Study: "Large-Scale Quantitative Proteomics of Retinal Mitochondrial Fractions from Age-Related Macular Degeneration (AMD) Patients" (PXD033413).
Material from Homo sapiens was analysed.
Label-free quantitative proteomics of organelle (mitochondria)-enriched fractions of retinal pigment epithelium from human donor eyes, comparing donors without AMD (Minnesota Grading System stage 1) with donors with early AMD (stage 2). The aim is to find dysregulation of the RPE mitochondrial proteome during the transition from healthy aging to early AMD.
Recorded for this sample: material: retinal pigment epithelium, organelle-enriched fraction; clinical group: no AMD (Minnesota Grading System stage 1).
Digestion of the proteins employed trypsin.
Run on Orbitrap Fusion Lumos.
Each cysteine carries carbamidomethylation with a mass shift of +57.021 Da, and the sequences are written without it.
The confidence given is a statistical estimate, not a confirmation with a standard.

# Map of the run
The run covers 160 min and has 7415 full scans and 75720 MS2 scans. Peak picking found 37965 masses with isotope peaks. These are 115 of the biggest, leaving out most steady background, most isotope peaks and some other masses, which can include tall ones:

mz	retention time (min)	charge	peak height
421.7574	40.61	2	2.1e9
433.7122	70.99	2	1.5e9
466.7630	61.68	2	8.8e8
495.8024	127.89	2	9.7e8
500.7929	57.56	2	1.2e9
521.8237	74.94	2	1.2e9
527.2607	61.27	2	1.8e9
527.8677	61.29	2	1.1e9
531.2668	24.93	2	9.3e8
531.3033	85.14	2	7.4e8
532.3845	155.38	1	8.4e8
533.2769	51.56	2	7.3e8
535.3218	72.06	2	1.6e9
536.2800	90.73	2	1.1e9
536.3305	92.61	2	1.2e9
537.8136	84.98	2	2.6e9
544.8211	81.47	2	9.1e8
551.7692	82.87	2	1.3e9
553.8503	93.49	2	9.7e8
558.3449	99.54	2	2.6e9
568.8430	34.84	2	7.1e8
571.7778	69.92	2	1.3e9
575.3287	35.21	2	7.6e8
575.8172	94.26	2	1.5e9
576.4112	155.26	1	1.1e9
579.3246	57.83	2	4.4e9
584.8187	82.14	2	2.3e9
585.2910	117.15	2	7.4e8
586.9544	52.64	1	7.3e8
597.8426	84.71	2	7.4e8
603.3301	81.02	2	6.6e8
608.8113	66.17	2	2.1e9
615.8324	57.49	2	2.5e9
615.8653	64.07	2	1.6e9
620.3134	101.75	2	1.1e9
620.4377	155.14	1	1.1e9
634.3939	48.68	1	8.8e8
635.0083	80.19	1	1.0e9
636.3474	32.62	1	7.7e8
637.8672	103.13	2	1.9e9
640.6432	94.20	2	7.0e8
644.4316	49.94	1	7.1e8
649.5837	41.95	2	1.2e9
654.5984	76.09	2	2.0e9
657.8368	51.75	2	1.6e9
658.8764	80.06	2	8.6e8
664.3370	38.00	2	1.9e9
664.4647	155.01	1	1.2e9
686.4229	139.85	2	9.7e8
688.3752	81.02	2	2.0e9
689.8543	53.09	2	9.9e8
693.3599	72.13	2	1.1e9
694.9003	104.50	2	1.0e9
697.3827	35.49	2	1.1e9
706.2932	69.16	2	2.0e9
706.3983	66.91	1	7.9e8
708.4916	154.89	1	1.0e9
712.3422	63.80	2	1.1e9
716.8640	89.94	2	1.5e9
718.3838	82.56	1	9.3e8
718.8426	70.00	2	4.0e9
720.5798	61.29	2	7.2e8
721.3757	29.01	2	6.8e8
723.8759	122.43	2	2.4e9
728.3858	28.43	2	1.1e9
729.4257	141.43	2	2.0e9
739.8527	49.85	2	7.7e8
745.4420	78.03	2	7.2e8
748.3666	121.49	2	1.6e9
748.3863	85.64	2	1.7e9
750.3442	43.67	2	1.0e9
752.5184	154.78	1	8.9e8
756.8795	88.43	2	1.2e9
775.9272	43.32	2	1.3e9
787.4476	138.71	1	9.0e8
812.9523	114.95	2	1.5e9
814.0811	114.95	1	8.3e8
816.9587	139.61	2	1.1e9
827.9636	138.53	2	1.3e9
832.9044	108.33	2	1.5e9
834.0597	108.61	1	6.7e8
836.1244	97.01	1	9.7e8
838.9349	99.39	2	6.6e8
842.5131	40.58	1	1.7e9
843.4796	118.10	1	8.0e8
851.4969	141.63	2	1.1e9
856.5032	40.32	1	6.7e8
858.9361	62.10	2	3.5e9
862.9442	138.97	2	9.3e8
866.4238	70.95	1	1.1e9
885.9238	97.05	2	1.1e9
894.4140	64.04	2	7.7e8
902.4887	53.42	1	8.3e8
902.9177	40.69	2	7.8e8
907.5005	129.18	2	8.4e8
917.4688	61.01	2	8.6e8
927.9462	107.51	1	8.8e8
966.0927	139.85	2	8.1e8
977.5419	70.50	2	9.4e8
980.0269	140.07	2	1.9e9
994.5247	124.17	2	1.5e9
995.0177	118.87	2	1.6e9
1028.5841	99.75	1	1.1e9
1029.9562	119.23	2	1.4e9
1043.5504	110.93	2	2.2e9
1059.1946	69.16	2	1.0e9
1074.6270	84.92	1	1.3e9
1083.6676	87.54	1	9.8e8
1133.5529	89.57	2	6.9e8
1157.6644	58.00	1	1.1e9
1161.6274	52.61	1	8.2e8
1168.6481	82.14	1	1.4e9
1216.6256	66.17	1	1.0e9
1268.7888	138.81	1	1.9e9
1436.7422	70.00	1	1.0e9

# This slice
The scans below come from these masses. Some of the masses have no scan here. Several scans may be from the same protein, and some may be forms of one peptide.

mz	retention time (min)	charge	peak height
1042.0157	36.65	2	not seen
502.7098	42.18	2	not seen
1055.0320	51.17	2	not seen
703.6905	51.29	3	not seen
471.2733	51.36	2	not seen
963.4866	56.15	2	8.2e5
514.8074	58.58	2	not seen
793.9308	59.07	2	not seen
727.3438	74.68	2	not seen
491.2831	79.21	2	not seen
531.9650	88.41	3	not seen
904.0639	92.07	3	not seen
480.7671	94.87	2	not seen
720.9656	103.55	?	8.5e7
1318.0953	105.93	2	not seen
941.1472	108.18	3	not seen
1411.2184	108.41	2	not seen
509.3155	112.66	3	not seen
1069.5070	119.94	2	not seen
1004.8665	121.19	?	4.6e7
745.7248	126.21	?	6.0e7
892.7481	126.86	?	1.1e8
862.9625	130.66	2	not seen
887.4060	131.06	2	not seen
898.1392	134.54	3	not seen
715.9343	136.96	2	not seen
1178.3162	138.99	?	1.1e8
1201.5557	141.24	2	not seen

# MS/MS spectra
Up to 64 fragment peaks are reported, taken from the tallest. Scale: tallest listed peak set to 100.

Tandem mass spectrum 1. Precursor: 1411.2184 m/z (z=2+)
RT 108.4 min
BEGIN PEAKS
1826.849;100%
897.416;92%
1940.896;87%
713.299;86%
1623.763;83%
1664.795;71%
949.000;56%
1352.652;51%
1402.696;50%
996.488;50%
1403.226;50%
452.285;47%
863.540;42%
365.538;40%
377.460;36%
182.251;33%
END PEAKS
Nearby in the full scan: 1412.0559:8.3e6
Sequences that fit:
1. STKPIVAAINGSCLGGGLEVAISCQYR, possible
From: Trifunctional enzyme subunit alpha, mitochondrial (HADHA, P40939), if the peptide is right
Ion assignments: 452.285 is internal PIVAA; 713.299 is y(5); 863.540 is b(9)-H2O; 897.416 is y(7); 996.488 is y(8); 1352.652 is y(12); 1402.696 is p-NH3 2+; 1664.795 is y(15)-H2O; 1826.849 is y(17); 1940.896 is y(18)

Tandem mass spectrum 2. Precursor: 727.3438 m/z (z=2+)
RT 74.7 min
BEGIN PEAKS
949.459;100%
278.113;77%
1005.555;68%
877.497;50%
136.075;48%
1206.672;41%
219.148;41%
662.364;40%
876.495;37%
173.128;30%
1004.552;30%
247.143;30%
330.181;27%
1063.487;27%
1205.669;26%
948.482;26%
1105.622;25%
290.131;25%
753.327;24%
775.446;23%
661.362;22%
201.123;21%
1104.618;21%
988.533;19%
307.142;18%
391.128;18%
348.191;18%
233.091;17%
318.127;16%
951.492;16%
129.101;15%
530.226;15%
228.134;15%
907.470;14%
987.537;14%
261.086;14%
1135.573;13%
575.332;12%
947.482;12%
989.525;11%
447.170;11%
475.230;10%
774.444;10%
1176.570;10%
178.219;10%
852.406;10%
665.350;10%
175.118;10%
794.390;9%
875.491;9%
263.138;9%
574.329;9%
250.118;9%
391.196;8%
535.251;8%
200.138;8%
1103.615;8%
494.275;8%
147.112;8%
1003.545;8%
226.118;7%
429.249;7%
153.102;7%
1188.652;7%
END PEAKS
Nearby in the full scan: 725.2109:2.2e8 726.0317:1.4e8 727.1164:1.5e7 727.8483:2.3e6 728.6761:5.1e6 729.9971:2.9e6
Sequences that fit:
1. YNINPVSMDICK, confident
From: Alpha-aminoadipic semialdehyde synthase, mitochondrial (AASS, Q9UDR5)
Ion assignments: 129.101 is y(1)-H2O; 136.075 is Imm-Y; 147.112 is y(1); 250.118 is a(2); 261.086 is b(2)-NH3; 278.113 is b(2); 307.142 is y(2); 391.196 is b(3); 475.230 is y(8) 2+; 530.226 is internal PVSMD; 535.251 is y(4); 753.327 is y(6); 1063.487 is y(9); 1176.570 is y(10)

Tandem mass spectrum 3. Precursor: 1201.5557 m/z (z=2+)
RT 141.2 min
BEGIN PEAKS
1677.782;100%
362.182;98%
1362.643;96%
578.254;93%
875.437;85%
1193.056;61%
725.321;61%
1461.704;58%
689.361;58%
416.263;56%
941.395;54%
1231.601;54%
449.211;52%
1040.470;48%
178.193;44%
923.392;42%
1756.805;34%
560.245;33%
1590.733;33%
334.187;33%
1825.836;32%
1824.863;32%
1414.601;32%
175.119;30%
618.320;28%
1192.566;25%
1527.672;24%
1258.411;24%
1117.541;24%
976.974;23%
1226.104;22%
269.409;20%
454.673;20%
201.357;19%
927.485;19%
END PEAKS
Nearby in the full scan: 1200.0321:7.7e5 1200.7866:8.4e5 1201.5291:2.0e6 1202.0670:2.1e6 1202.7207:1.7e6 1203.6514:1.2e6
Sequences that fit:
1. ELHS[-18.0106]EFSEVMNEIWASDQIR, possible
2. ELHSE[-18.0106]FSEVMNEIWASDQIR, unlikely
3. E[-18.0106]LHSEFSEVMNEIWASDQIR, unlikely
From: Trifunctional enzyme subunit alpha, mitochondrial (HADHA, P40939)
Ion assignments (best match): 175.119 is y(1); 362.182 is b(3)-H2O; 416.263 is y(3); 449.211 is b(4); 560.245 is b(5)-H2O; 578.254 is b(5); 618.320 is y(5); 689.361 is y(6); 725.321 is b(6); 875.437 is y(7); 923.392 is b(8)-H2O; 941.395 is b(8); 1040.470 is b(9); 1192.566 is p-H2O 2+; 1193.056 is p-NH3 2+; 1231.601 is y(10); 1362.643 is y(11); 1414.601 is b(12); 1461.704 is y(12); 1527.672 is b(13); 1590.733 is y(13); 1677.782 is y(14); 1824.863 is y(15)

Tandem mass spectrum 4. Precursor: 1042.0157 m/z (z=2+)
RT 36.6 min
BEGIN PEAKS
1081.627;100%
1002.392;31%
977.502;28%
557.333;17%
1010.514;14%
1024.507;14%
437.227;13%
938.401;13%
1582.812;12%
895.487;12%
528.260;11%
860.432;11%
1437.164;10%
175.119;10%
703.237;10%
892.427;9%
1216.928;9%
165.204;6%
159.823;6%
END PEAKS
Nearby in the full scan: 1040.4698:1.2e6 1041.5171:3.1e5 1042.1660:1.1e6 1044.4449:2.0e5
Sequences that fit:
1. WLHSM[+15.9949]TDDPPTTKPLTAR, probable
From: NADH dehydrogenase [ubiquinone] 1 alpha subcomplex subunit 12 (NDUFA12, Q9UI09)
Ion assignments: 175.119 is y(1); 437.227 is b(3); 557.333 is y(5); 860.432 is y(16)-CH4SO 2+; 892.427 is y(16) 2+; 1002.392 is b(8); 1081.627 is y(10)

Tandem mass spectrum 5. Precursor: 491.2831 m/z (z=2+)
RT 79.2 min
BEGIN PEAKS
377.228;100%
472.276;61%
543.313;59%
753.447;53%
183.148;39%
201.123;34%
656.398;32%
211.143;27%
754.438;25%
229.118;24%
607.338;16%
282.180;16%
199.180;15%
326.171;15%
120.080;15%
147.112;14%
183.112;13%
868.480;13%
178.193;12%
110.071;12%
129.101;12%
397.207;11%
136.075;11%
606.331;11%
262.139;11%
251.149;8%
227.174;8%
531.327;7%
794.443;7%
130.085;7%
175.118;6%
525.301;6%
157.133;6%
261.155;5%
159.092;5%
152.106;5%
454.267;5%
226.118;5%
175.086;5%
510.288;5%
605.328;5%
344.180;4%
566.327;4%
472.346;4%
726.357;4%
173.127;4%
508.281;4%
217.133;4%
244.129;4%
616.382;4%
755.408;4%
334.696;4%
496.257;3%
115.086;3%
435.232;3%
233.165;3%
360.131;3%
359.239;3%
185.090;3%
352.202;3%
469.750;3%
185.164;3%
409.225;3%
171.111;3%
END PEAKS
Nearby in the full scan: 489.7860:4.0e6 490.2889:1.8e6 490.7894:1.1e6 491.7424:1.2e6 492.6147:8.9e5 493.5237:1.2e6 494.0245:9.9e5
Sequences that fit:
1. IDPLAPLDK, confident
From: Alcohol dehydrogenase class-3 (ADH5, P11766)
Ion assignments: 129.101 is y(1)-H2O; 130.085 is y(1)-NH3; 147.112 is y(1); 183.148 is internal PL-CO; 201.123 is a(2); 211.143 is internal PL; 229.118 is b(2); 244.129 is y(2)-H2O; 262.139 is y(2); 282.180 is internal PLA; 326.171 is b(3); 377.228 is y(7) 2+; 397.207 is internal DPLA; 454.267 is y(4)-H2O; 472.276 is y(4); 510.288 is b(5); 525.301 is y(5)-H2O; 543.313 is y(5); 607.338 is b(6); 656.398 is y(6); 753.447 is y(7); 868.480 is y(8)

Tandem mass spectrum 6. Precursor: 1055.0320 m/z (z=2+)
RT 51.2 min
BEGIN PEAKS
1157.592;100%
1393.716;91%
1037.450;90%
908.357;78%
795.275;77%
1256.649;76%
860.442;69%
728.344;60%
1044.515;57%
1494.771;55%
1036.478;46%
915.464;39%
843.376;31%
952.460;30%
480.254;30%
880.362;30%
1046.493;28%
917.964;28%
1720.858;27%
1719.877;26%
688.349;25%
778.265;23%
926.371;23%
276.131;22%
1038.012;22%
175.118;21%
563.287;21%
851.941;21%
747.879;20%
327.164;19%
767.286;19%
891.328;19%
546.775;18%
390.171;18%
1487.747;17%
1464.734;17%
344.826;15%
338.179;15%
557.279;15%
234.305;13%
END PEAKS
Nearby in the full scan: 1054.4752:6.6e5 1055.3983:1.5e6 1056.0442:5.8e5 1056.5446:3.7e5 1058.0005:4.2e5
Sequences that fit:
1. FQNPQTHVIENLHAAAYR, confident
From: Cytochrome b-c1 complex subunit 2, mitochondrial (UQCRC2, P22695)
Ion assignments: 175.118 is y(1); 276.131 is b(2); 327.164 is internal PQT; 338.179 is y(2); 390.171 is b(3); 480.254 is y(4); 563.287 is internal PQTHV; 688.349 is y(6); 747.879 is y(13) 2+; 851.941 is y(15)-NH3 2+; 860.442 is y(15) 2+; 915.464 is y(8); 952.460 is b(8); 1044.515 is y(9); 1157.592 is y(10); 1256.649 is y(11); 1393.716 is y(12); 1494.771 is y(13); 1719.877 is y(15)

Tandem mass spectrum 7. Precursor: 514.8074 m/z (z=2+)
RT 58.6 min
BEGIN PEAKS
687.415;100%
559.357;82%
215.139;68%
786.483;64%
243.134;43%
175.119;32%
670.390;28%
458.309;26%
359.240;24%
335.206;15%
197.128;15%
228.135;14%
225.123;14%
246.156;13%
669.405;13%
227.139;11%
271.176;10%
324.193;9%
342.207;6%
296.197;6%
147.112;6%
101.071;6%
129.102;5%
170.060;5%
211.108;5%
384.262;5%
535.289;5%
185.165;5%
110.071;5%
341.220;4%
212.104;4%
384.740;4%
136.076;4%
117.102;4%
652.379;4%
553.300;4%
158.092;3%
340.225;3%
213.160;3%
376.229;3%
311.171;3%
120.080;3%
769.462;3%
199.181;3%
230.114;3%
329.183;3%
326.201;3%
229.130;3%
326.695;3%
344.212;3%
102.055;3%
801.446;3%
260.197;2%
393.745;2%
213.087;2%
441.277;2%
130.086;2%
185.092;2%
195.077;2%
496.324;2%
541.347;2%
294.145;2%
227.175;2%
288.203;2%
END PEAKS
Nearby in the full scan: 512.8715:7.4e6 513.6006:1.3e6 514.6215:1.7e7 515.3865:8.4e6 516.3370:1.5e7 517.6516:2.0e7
Sequences that fit:
1. ELVQTVLAR, confident
From: AP-1 complex subunit sigma-2 (AP1S2, P56377)
Ion assignments: 101.071 is Imm-Q; 102.055 is a(1); 158.092 is y(1)-NH3; 175.119 is y(1); 185.165 is internal LV-CO; 212.104 is internal QT-H2O; 213.160 is internal LV; 215.139 is a(2); 225.123 is b(2)-H2O; 228.135 is internal VQ; 229.130 is y(2)-NH3; 230.114 is internal QT; 243.134 is b(2); 246.156 is y(2); 271.176 is y(5)-H2O 2+; 311.171 is internal VQT-H2O; 324.193 is b(3)-H2O; 329.183 is internal VQT; 335.206 is y(6)-H2O 2+; 341.220 is internal LVQ; 344.212 is y(6) 2+; 359.240 is y(3); 384.740 is y(7)-H2O 2+; 393.745 is y(7) 2+; 458.309 is y(4); 541.347 is y(5)-H2O; 553.300 is b(5)-H2O; 559.357 is y(5); 669.405 is y(6)-H2O; 687.415 is y(6); 769.462 is y(7)-NH3; 786.483 is y(7)

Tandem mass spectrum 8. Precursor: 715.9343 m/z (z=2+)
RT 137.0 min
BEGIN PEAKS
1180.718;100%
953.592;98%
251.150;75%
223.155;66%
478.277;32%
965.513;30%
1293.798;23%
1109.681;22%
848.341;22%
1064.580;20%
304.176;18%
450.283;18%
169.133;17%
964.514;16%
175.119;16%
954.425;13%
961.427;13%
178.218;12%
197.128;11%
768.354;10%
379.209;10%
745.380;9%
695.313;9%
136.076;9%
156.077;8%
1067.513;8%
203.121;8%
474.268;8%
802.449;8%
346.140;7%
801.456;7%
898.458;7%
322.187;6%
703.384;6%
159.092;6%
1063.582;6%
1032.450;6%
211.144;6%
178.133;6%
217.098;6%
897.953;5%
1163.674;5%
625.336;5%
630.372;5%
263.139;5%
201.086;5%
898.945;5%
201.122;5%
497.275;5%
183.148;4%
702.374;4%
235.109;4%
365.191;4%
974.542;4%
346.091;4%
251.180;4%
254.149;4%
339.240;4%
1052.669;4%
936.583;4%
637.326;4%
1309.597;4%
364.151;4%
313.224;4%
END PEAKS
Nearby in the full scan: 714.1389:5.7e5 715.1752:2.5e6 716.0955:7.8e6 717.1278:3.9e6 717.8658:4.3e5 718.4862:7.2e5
Sequences that fit:
1. HLAGVPLIGWVLR, confident
From: N-acylneuraminate cytidylyltransferase (CMAS, Q8NFW8)
Ion assignments: 159.092 is Imm-W; 169.133 is internal VP-CO; 175.119 is y(1); 183.148 is internal PL-CO; 197.128 is internal VP; 211.144 is internal PL; 223.155 is a(2); 251.150 is b(2); 254.149 is internal GVP; 304.176 is b(3)-H2O; 322.187 is b(3); 379.209 is b(4); 450.283 is a(5); 478.277 is b(5); 630.372 is y(5); 953.592 is y(8); 1052.669 is y(9); 1109.681 is y(10); 1180.718 is y(11); 1293.798 is y(12)

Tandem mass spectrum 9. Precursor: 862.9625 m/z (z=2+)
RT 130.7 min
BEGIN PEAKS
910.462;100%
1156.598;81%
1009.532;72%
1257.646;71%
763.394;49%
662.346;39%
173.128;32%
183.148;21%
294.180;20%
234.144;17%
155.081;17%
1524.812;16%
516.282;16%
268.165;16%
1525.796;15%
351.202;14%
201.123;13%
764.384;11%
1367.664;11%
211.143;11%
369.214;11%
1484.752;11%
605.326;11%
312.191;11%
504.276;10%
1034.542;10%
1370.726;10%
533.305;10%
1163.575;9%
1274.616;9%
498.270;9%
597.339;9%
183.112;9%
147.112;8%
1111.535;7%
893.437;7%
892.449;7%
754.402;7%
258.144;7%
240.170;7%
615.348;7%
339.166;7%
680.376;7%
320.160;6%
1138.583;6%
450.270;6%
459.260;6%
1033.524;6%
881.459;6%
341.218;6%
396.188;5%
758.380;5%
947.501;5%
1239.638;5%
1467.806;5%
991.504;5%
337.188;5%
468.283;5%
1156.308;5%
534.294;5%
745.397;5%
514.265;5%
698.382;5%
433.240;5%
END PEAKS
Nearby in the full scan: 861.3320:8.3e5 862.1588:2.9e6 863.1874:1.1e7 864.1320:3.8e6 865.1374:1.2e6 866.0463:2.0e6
Sequences that fit:
1. SIGPLTFVFTGTGNVSK, confident
From: Alpha-aminoadipic semialdehyde synthase, mitochondrial (AASS, Q9UDR5)
Ion assignments: 147.112 is y(1); 155.081 is internal GP; 173.128 is a(2); 183.112 is b(2)-H2O; 183.148 is internal PL-CO; 201.123 is b(2); 211.143 is internal PL; 234.144 is y(2); 258.144 is b(3); 268.165 is internal IGP; 294.180 is internal PLT-H2O; 312.191 is internal PLT; 337.188 is b(4)-H2O; 369.214 is internal GPLT; 450.270 is b(5)-H2O; 459.260 is internal PLTF; 468.283 is b(5); 504.276 is y(5); 605.326 is y(6); 662.346 is y(7); 698.382 is b(7)-H2O; 754.402 is y(15)-NH3 2+; 763.394 is y(8); 892.449 is y(9)-H2O; 893.437 is y(9)-NH3; 910.462 is y(9); 1009.532 is y(10); 1138.583 is y(11)-H2O; 1156.598 is y(11); 1239.638 is y(12)-H2O; 1257.646 is y(12); 1370.726 is y(13); 1524.812 is y(15)

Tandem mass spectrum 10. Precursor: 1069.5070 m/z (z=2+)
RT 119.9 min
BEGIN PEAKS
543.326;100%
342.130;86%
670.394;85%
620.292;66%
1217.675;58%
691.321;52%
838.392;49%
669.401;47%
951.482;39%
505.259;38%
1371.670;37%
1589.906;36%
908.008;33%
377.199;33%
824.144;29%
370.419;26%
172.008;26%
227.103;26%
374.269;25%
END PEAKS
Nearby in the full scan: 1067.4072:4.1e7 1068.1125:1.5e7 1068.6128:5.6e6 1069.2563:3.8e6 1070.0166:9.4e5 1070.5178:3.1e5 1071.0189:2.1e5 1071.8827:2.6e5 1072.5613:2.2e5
Sequences that fit:
1. VPEDPTQCFLLFAN[+0.9840]QTEK, probable
From: NADH-cytochrome b5 reductase 1 (CYB5R1, Q9UHQ9)
Ion assignments: 342.130 is internal PED; 377.199 is y(3); 505.259 is y(4); 620.292 is y(5); 691.321 is y(6); 838.392 is y(7); 951.482 is y(8); 1371.670 is y(11)

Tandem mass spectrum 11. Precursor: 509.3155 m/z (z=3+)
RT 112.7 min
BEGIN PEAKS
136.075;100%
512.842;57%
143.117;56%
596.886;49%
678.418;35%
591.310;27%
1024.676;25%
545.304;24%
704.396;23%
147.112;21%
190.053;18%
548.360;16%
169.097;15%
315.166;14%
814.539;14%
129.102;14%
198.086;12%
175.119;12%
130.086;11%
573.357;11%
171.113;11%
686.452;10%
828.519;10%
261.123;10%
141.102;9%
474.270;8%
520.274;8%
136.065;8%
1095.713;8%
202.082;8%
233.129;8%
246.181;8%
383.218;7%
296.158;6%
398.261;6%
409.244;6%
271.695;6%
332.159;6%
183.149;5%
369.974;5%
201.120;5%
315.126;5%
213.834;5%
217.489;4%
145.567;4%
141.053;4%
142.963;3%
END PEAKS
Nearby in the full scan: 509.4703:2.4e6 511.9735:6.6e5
Sequences that fit:
1. GLYPAPLKIIDVVK, confident
From: Trifunctional enzyme subunit alpha, mitochondrial (HADHA, P40939)
Ion assignments: 129.102 is y(1)-H2O; 130.086 is y(1)-NH3; 136.075 is Imm-Y; 141.102 is internal PA-CO; 143.117 is a(2); 147.112 is y(1); 169.097 is internal PA; 171.113 is b(2); 233.129 is internal YP-CO; 246.181 is y(2); 261.123 is internal YP; 332.159 is internal YPA; 398.261 is y(11) 3+; 512.842 is y(9) 2+; 548.360 is y(10) 2+; 573.357 is y(5); 596.886 is y(11) 2+; 678.418 is y(12) 2+; 814.539 is y(7); 1024.676 is y(9); 1095.713 is y(10)

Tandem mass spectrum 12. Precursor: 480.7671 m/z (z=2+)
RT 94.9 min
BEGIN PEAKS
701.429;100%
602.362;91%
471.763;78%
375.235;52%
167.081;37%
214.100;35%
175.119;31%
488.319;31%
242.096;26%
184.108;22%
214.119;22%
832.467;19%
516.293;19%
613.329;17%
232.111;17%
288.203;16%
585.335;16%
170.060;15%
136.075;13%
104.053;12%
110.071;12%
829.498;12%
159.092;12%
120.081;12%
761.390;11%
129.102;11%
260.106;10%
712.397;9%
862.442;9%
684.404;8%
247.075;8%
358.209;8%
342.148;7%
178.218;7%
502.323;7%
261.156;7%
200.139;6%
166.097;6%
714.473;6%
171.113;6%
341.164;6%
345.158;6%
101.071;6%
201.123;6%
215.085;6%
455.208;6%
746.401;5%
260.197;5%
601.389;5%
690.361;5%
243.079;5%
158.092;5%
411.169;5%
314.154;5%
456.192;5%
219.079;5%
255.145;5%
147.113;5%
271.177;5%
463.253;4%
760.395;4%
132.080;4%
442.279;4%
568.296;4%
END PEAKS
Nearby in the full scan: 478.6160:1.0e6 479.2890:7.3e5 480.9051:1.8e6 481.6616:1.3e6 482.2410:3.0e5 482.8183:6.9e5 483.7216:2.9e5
Sequences that fit:
1. QMVNISLR, confident
From: Prohibitin-2 (PHB2, Q99623)
Ion assignments: 101.071 is a(1); 104.053 is Imm-M; 158.092 is y(1)-NH3; 175.119 is y(1); 201.123 is internal IS; 214.119 is internal VN; 232.111 is a(2); 242.096 is b(2)-H2O; 243.079 is b(2)-NH3; 260.106 is b(2); 271.177 is y(2)-NH3; 288.203 is y(2); 341.164 is b(3)-H2O; 342.148 is b(3)-NH3; 345.158 is internal MVN; 358.209 is y(3)-NH3; 375.235 is y(3); 455.208 is b(4)-H2O; 456.192 is b(4)-NH3; 471.763 is p-H2O 2+; 488.319 is y(4); 568.296 is b(5)-H2O; 585.335 is y(5)-NH3; 602.362 is y(5); 684.404 is y(6)-NH3; 701.429 is y(6); 832.467 is y(7)

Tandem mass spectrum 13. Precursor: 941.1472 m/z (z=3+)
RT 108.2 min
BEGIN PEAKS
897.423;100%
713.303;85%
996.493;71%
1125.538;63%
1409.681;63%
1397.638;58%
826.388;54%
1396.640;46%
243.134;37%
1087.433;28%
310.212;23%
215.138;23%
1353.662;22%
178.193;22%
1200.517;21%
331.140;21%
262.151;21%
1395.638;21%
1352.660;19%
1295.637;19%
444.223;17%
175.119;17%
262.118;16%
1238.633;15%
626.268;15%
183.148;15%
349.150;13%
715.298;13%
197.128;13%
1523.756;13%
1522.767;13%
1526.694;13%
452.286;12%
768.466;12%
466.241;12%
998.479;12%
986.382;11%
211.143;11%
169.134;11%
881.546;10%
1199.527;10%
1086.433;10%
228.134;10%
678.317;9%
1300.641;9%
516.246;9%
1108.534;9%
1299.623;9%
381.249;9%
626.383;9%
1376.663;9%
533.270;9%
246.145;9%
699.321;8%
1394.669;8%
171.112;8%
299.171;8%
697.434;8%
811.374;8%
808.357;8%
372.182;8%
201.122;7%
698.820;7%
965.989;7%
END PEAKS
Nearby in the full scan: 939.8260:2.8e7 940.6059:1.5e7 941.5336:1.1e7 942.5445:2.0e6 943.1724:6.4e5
Sequences that fit:
1. STKPIVAAINGSCLGGGLEVAISCQYR, confident
From: Trifunctional enzyme subunit alpha, mitochondrial (HADHA, P40939)
Ion assignments: 171.112 is internal VA; 175.119 is y(1); 183.148 is internal PI-CO; 201.122 is internal IS; 211.143 is internal PI; 215.138 is internal LE-CO; 228.134 is internal IN; 243.134 is internal LE; 299.171 is b(3)-H2O; 310.212 is internal PIV; 381.249 is internal PIVA; 452.286 is internal PIVAA; 466.241 is y(3); 626.268 is y(4); 626.383 is b(6); 713.303 is y(5); 768.466 is b(8); 826.388 is y(6); 881.546 is b(9); 897.423 is y(7); 996.493 is y(8); 1125.538 is y(9); 1238.633 is y(10); 1295.637 is y(11); 1352.660 is y(12); 1353.662 is y(12) isotope; 1409.681 is y(13); 1522.767 is y(14)

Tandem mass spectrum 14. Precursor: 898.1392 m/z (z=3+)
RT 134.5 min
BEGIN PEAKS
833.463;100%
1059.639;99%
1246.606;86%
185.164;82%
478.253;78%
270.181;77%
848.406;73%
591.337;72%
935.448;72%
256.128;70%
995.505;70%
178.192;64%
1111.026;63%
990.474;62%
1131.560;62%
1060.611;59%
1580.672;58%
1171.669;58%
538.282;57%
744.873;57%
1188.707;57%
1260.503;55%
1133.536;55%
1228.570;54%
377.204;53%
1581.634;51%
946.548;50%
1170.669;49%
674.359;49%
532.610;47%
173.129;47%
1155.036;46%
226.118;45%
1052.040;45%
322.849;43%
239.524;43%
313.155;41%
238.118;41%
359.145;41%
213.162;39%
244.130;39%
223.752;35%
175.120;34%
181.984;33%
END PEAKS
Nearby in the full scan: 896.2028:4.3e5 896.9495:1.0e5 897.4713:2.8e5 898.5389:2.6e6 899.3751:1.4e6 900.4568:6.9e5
Sequences that fit:
1. VIGMHYFSPVDKMQLLEIITTEK, confident
From: Trifunctional enzyme subunit alpha, mitochondrial (HADHA, P40939)
Ion assignments: 185.164 is a(2); 213.162 is b(2); 244.130 is internal DK; 270.181 is b(3); 377.204 is y(3); 478.253 is y(4); 538.282 is b(5); 591.337 is y(5); 833.463 is y(7); 935.448 is b(8); 946.548 is y(8); 1059.639 is y(9); 1131.560 is b(10); 1170.669 is y(10)-NH3; 1171.669 is y(10)-NH3 isotope; 1246.606 is b(11)

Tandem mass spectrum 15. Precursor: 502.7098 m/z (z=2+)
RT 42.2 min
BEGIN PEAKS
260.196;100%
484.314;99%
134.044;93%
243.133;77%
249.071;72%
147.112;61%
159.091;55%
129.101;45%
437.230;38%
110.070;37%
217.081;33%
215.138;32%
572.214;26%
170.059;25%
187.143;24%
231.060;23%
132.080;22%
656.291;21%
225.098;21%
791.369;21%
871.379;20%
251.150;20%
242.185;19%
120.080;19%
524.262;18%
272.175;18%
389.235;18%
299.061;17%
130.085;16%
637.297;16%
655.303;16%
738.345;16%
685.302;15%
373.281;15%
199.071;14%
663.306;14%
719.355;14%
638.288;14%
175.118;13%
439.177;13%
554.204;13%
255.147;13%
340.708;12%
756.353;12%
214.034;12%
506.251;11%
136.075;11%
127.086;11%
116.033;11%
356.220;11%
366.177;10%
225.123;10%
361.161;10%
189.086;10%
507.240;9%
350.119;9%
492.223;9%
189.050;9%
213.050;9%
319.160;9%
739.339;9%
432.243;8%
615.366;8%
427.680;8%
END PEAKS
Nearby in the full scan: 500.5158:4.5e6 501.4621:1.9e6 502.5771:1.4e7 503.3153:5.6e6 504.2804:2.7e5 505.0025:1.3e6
Sequences that fit:
1. WLHSMTDD, confident
From: NADH dehydrogenase [ubiquinone] 1 alpha subcomplex subunit 12 (NDUFA12, Q9UI09)
Ion assignments: 110.070 is Imm-H; 116.033 is y(1)-H2O; 134.044 is y(1); 159.091 is Imm-W; 231.060 is y(2)-H2O; 249.071 is y(2); 272.175 is a(2); 350.119 is y(3); 437.230 is b(3); 506.251 is b(4)-H2O; 524.262 is b(4); 637.297 is b(5)-H2O; 655.303 is b(5); 738.345 is b(6)-H2O; 756.353 is b(6); 871.379 is b(7)

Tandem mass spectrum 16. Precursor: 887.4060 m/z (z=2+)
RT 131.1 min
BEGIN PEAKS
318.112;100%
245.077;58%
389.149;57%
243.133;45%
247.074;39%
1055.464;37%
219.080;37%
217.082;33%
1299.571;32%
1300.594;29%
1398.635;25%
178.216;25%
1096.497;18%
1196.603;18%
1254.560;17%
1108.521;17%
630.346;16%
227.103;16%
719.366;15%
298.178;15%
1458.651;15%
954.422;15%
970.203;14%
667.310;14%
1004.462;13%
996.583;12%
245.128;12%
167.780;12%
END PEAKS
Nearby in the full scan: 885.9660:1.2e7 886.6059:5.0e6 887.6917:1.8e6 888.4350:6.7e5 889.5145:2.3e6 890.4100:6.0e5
Sequences that fit:
1. [+27.9949]-SMAASGNLGHTPFVDEL, unlikely
2. S[+27.9949]MAASGNLGHTPFVDEL, unlikely
From: Cytochrome b-c1 complex subunit 2, mitochondrial (UQCRC2, P22695), if the peptide is right
Ion assignments (best match): 217.082 is internal DE-CO; 219.080 is a(2); 243.133 is y(2)-H2O; 245.077 is internal DE; 245.128 is internal PF; 247.074 is b(2); 318.112 is b(3); 389.149 is b(4); 719.366 is y(6); 954.422 is b(10); 1055.464 is b(11); 1299.571 is b(13); 1398.635 is b(14)

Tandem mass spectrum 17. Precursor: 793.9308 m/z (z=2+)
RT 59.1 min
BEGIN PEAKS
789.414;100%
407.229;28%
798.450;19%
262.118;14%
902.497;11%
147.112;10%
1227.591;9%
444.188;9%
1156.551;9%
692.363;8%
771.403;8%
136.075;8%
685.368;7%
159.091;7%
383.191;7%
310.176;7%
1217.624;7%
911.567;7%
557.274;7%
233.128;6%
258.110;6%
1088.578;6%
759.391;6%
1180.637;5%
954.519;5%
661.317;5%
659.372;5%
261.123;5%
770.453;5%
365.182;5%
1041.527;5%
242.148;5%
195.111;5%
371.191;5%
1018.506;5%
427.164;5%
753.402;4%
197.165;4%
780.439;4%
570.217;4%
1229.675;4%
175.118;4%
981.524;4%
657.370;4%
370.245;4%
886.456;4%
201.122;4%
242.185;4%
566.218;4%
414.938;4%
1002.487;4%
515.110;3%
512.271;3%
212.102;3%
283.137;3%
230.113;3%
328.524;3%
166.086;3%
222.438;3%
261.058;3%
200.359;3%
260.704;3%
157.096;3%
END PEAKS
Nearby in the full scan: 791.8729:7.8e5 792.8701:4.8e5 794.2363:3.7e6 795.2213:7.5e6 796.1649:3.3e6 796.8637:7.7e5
Sequences that fit:
1. KIQEWIPPSTPYK, confident
From: NADH dehydrogenase [ubiquinone] 1 alpha subcomplex subunit 12 (NDUFA12, Q9UI09)
Ion assignments: 136.075 is Imm-Y; 147.112 is y(1); 159.091 is Imm-W; 195.111 is internal PP; 230.113 is internal QE-CO; 233.128 is internal PY-CO; 242.148 is internal IQ; 242.185 is b(2); 258.110 is internal QE; 261.123 is internal PY; 310.176 is y(2); 370.245 is b(3); 371.191 is internal IQE; 383.191 is internal PPST; 407.229 is y(3); 444.188 is internal QEW; 557.274 is internal IQEW; 657.370 is a(5); 685.368 is b(5); 692.363 is y(6); 770.453 is a(6); 771.403 is y(7)-H2O; 780.439 is b(6)-H2O; 789.414 is y(7); 798.450 is b(6); 902.497 is y(8); 1088.578 is y(9); 1180.637 is b(10); 1217.624 is y(10)

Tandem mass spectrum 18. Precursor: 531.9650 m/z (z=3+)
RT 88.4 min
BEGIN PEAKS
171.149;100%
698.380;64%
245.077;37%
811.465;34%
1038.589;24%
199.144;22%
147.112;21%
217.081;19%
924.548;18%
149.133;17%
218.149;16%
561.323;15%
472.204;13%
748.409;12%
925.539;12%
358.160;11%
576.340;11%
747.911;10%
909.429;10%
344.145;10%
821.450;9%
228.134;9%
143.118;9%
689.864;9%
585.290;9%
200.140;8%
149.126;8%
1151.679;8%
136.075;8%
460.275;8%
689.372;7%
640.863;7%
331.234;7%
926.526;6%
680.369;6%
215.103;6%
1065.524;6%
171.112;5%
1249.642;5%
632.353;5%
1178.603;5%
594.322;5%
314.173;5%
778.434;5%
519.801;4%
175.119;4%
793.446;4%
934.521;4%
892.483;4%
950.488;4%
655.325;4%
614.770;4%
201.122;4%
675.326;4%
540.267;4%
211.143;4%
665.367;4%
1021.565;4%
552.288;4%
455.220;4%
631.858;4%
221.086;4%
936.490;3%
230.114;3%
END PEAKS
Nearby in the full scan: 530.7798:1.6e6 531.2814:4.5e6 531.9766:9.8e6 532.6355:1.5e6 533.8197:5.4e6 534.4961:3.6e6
Sequences that fit:
1. VVDELNLLHTELAK, confident
From: DCC-interacting protein 13-beta (APPL2, Q8NEU8)
Ion assignments: 147.112 is y(1); 171.149 is a(2); 199.144 is b(2); 200.140 is y(2)-H2O; 201.122 is y(2)-NH3; 215.103 is internal VD; 217.081 is internal DE-CO; 218.149 is y(2); 228.134 is internal LN; 245.077 is internal DE; 314.173 is b(3); 331.234 is y(3); 344.145 is internal VDE; 358.160 is internal DEL; 460.275 is y(4); 472.204 is internal DELN; 519.801 is y(9) 2+; 561.323 is y(5); 576.340 is y(10) 2+; 631.858 is y(11)-H2O 2+; 632.353 is y(11)-NH3 2+; 640.863 is y(11) 2+; 680.369 is y(6)-H2O; 689.372 is y(12)-H2O 2+; 689.864 is y(12)-NH3 2+; 698.380 is y(6); 747.911 is y(13) 2+; 748.409 is y(13) 2+ isotope; 793.446 is y(7)-H2O; 811.465 is y(7); 924.548 is y(8); 1021.565 is y(9)-NH3; 1038.589 is y(9); 1151.679 is y(10)

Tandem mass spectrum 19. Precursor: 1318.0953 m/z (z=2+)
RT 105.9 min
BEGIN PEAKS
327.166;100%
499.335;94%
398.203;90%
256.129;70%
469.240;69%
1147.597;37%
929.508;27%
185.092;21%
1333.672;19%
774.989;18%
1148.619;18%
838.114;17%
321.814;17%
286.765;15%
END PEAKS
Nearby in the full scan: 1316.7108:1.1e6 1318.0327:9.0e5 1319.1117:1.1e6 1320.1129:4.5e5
Sequences that fit:
1. [+42.0106]-AAAAAAAGDSDSWDADAFSVEDPVRK, probable
From: Eukaryotic translation initiation factor 3 subunit J (EIF3J, O75822)
Ion assignments: 185.092 is b(2); 256.129 is b(3); 327.166 is b(4); 398.203 is b(5); 469.240 is b(6); 499.335 is y(4); 929.508 is y(8); 1333.672 is y(12)

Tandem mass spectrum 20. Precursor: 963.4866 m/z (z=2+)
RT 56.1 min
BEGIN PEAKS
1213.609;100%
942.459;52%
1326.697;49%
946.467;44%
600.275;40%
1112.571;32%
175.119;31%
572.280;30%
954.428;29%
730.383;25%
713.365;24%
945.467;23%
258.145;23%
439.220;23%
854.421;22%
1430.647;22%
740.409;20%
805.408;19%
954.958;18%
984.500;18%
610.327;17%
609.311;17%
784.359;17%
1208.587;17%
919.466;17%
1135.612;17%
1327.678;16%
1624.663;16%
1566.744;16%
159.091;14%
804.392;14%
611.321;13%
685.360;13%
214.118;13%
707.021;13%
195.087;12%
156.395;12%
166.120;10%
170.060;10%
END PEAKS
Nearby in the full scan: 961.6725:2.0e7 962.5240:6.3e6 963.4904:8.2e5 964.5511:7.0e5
Sequences that fit:
1. IDSFHITGLPDNSEKPR, probable
From: Intermembrane lipid transfer protein VPS13A (VPS13A, Q96RL7)
Ion assignments: 175.119 is y(1); 258.145 is internal EK; 572.280 is a(5); 600.275 is b(5); 685.360 is a(6); 713.365 is b(6); 730.383 is y(6); 942.459 is y(8); 984.500 is b(9); 1112.571 is y(10); 1213.609 is y(11); 1326.697 is y(12)

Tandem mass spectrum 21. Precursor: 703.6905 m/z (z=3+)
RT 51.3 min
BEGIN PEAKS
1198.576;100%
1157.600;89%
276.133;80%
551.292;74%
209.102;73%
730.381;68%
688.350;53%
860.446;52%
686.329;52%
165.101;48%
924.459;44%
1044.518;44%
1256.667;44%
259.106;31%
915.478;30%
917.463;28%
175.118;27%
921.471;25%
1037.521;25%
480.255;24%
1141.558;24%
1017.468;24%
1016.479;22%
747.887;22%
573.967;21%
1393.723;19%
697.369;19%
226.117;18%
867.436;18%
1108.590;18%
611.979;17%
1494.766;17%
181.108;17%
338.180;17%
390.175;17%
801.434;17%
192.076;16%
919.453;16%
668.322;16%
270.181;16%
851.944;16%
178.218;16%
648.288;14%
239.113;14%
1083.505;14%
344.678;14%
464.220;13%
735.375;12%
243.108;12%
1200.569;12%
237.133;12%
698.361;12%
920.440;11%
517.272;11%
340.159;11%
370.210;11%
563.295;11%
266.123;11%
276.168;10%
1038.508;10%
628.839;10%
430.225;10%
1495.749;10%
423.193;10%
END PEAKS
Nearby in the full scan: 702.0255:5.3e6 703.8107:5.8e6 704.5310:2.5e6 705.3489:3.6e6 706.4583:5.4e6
The same neutral mass as scan 6, in a different charge state and at about the same time. Recurring here: that scan's y(8), y(9), y(10), y(11), y(12), y(13), y(13) 2+ and y(15) 2+.
Sequences that fit:
1. FQNPQTHVIENLHAAAYR, confident
From: Cytochrome b-c1 complex subunit 2, mitochondrial (UQCRC2, P22695)
Ion assignments: 175.118 is y(1); 181.108 is internal HA-CO; 209.102 is internal HA; 226.117 is internal PQ; 237.133 is internal HV; 239.113 is internal TH; 243.108 is internal QN; 259.106 is b(2)-NH3; 276.133 is b(2); 338.180 is y(2); 340.159 is internal QNP; 344.678 is y(6) 2+; 390.175 is b(3); 464.220 is internal PQTH; 480.255 is y(4); 551.292 is y(5); 563.295 is internal PQTHV; 573.967 is y(15) 3+; 611.979 is y(16) 3+; 628.839 is y(11) 2+; 688.350 is y(6); 697.369 is y(12) 2+; 747.887 is y(13) 2+; 801.434 is y(7); 860.446 is y(15) 2+; 915.478 is y(8); 917.463 is y(16) 2+; 1044.518 is y(9); 1157.600 is y(10); 1256.667 is y(11); 1393.723 is y(12); 1494.766 is y(13)

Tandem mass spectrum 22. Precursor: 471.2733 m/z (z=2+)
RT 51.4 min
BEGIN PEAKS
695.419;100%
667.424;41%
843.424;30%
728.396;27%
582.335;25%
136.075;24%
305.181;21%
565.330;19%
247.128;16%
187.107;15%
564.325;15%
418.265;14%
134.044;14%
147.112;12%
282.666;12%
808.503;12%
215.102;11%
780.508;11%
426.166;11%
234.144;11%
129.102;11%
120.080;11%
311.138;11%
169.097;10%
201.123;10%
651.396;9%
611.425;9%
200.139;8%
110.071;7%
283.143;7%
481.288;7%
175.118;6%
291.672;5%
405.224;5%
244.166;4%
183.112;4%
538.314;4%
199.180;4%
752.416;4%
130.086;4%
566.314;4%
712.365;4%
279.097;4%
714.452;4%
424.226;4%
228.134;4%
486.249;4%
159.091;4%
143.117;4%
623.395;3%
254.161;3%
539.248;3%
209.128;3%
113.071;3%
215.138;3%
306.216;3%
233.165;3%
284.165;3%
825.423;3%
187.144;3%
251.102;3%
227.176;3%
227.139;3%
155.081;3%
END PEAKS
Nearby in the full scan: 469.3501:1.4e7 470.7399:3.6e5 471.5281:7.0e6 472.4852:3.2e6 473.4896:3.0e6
Sequences that fit:
1. RPQVTLLD, probable
From: NADH-cytochrome b5 reductase 1 (CYB5R1, Q9UHQ9)
Ion assignments: 134.044 is y(1); 247.128 is y(2); 254.161 is b(2); 282.666 is b(5)-H2O 2+; 291.672 is b(5) 2+; 481.288 is b(4); 564.325 is b(5)-H2O; 582.335 is b(5); 667.424 is a(6); 695.419 is b(6); 780.508 is a(7); 808.503 is b(7)

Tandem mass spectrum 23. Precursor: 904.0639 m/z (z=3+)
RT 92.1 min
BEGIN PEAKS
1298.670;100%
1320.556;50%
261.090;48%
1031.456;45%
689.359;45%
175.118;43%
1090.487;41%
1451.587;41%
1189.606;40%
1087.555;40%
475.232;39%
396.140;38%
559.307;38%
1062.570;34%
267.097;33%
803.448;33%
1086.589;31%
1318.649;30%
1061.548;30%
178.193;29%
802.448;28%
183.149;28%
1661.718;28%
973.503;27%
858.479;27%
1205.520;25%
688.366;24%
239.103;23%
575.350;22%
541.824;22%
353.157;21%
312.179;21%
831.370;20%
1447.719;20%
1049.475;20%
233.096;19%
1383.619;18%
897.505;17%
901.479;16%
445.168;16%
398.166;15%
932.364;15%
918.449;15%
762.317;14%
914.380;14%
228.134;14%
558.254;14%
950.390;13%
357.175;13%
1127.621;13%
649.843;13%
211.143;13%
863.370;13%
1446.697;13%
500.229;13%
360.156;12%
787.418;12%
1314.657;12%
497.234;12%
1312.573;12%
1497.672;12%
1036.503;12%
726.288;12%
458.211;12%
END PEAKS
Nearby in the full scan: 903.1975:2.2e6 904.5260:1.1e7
Sequences that fit:
1. SQHFFDTSVPLMDDGDDNTLYHR, confident
From: Syntaxin-16 (STX16, O14662)
Ion assignments: 175.118 is y(1); 312.179 is y(2); 353.157 is b(3); 458.211 is y(3)-NH3; 475.232 is y(3); 500.229 is b(4); 726.288 is y(12) 2+; 762.317 is b(6); 831.370 is y(14) 2+; 863.370 is b(7); 918.449 is y(7); 950.390 is b(8); 1031.456 is b(9)-H2O; 1049.475 is b(9); 1090.487 is y(9); 1205.520 is y(10); 1320.556 is y(11); 1451.587 is y(12); 1661.718 is y(14)
Another precursor seems to contribute: MEVQEQEEDISSLIR (2+), giving 261.090 is b(2); 360.156 is b(3); 575.350 is y(5); 1061.548 is y(9); 1189.606 is y(10); 1318.649 is y(11)

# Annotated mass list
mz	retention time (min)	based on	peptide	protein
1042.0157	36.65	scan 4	WLHSM[+15.9949]TDDPPTTKPLTAR	NDUFA12
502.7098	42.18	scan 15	WLHSMTDD	NDUFA12
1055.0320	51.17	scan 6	FQNPQTHVIENLHAAAYR	UQCRC2
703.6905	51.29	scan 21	FQNPQTHVIENLHAAAYR	UQCRC2
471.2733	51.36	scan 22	RPQVTLLD	CYB5R1
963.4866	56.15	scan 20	IDSFHITGLPDNSEKPR	VPS13A
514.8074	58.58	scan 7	ELVQTVLAR	AP1S2
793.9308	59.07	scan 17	KIQEWIPPSTPYK	NDUFA12
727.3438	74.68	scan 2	YNINPVSMDICK	AASS
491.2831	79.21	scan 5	IDPLAPLDK	ADH5
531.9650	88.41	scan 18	VVDELNLLHTELAK	APPL2
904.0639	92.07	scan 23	SQHFFDTSVPLMDDGDDNTLYHR	STX16
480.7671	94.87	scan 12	QMVNISLR	PHB2
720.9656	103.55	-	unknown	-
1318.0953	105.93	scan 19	[+42.0106]-AAAAAAAGDSDSWDADAFSVEDPVRK	EIF3J
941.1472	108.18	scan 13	STKPIVAAINGSCLGGGLEVAISCQYR	HADHA
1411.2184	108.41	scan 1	STKPIVAAINGSCLGGGLEVAISCQYR (uncertain)	HADHA, if the peptide is right
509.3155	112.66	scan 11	GLYPAPLKIIDVVK	HADHA
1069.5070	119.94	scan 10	VPEDPTQCFLLFAN[+0.9840]QTEK	CYB5R1
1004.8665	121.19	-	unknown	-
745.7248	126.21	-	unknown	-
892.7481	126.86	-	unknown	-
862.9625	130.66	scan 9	SIGPLTFVFTGTGNVSK	AASS
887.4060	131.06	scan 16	[+27.9949]-SMAASGNLGHTPFVDEL (only a guess)	UQCRC2, if the peptide is right
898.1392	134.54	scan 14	VIGMHYFSPVDKMQLLEIITTEK	HADHA
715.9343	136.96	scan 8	HLAGVPLIGWVLR	CMAS
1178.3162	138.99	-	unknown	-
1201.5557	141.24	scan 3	ELHS[-18.0106]EFSEVMNEIWASDQIR (site uncertain)	HADHA

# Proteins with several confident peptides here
- Scans 2 and 9: 2 peptides of Alpha-aminoadipic semialdehyde synthase, mitochondrial (AASS, Q9UDR5). These scans cover residues 213-229 and 524-535 of its 926 residues.
- Scans 3, 11, 13 and 14: 4 peptides of Trifunctional enzyme subunit alpha, mitochondrial (HADHA, P40939). These scans cover residues 67-86, 133-159, 296-309 and 494-516 of its 763 residues. Scan 1 may belong here too.
- Scans 4, 15 and 17: 3 peptides of NADH dehydrogenase [ubiquinone] 1 alpha subcomplex subunit 12 (NDUFA12, Q9UI09). These scans cover residues 89-106 and 133-145 of its 145 residues.
- Scans 10 and 22: 2 peptides of NADH-cytochrome b5 reductase 1 (CYB5R1, Q9UHQ9). These scans cover residues 35-42 and 201-218 of its 305 residues.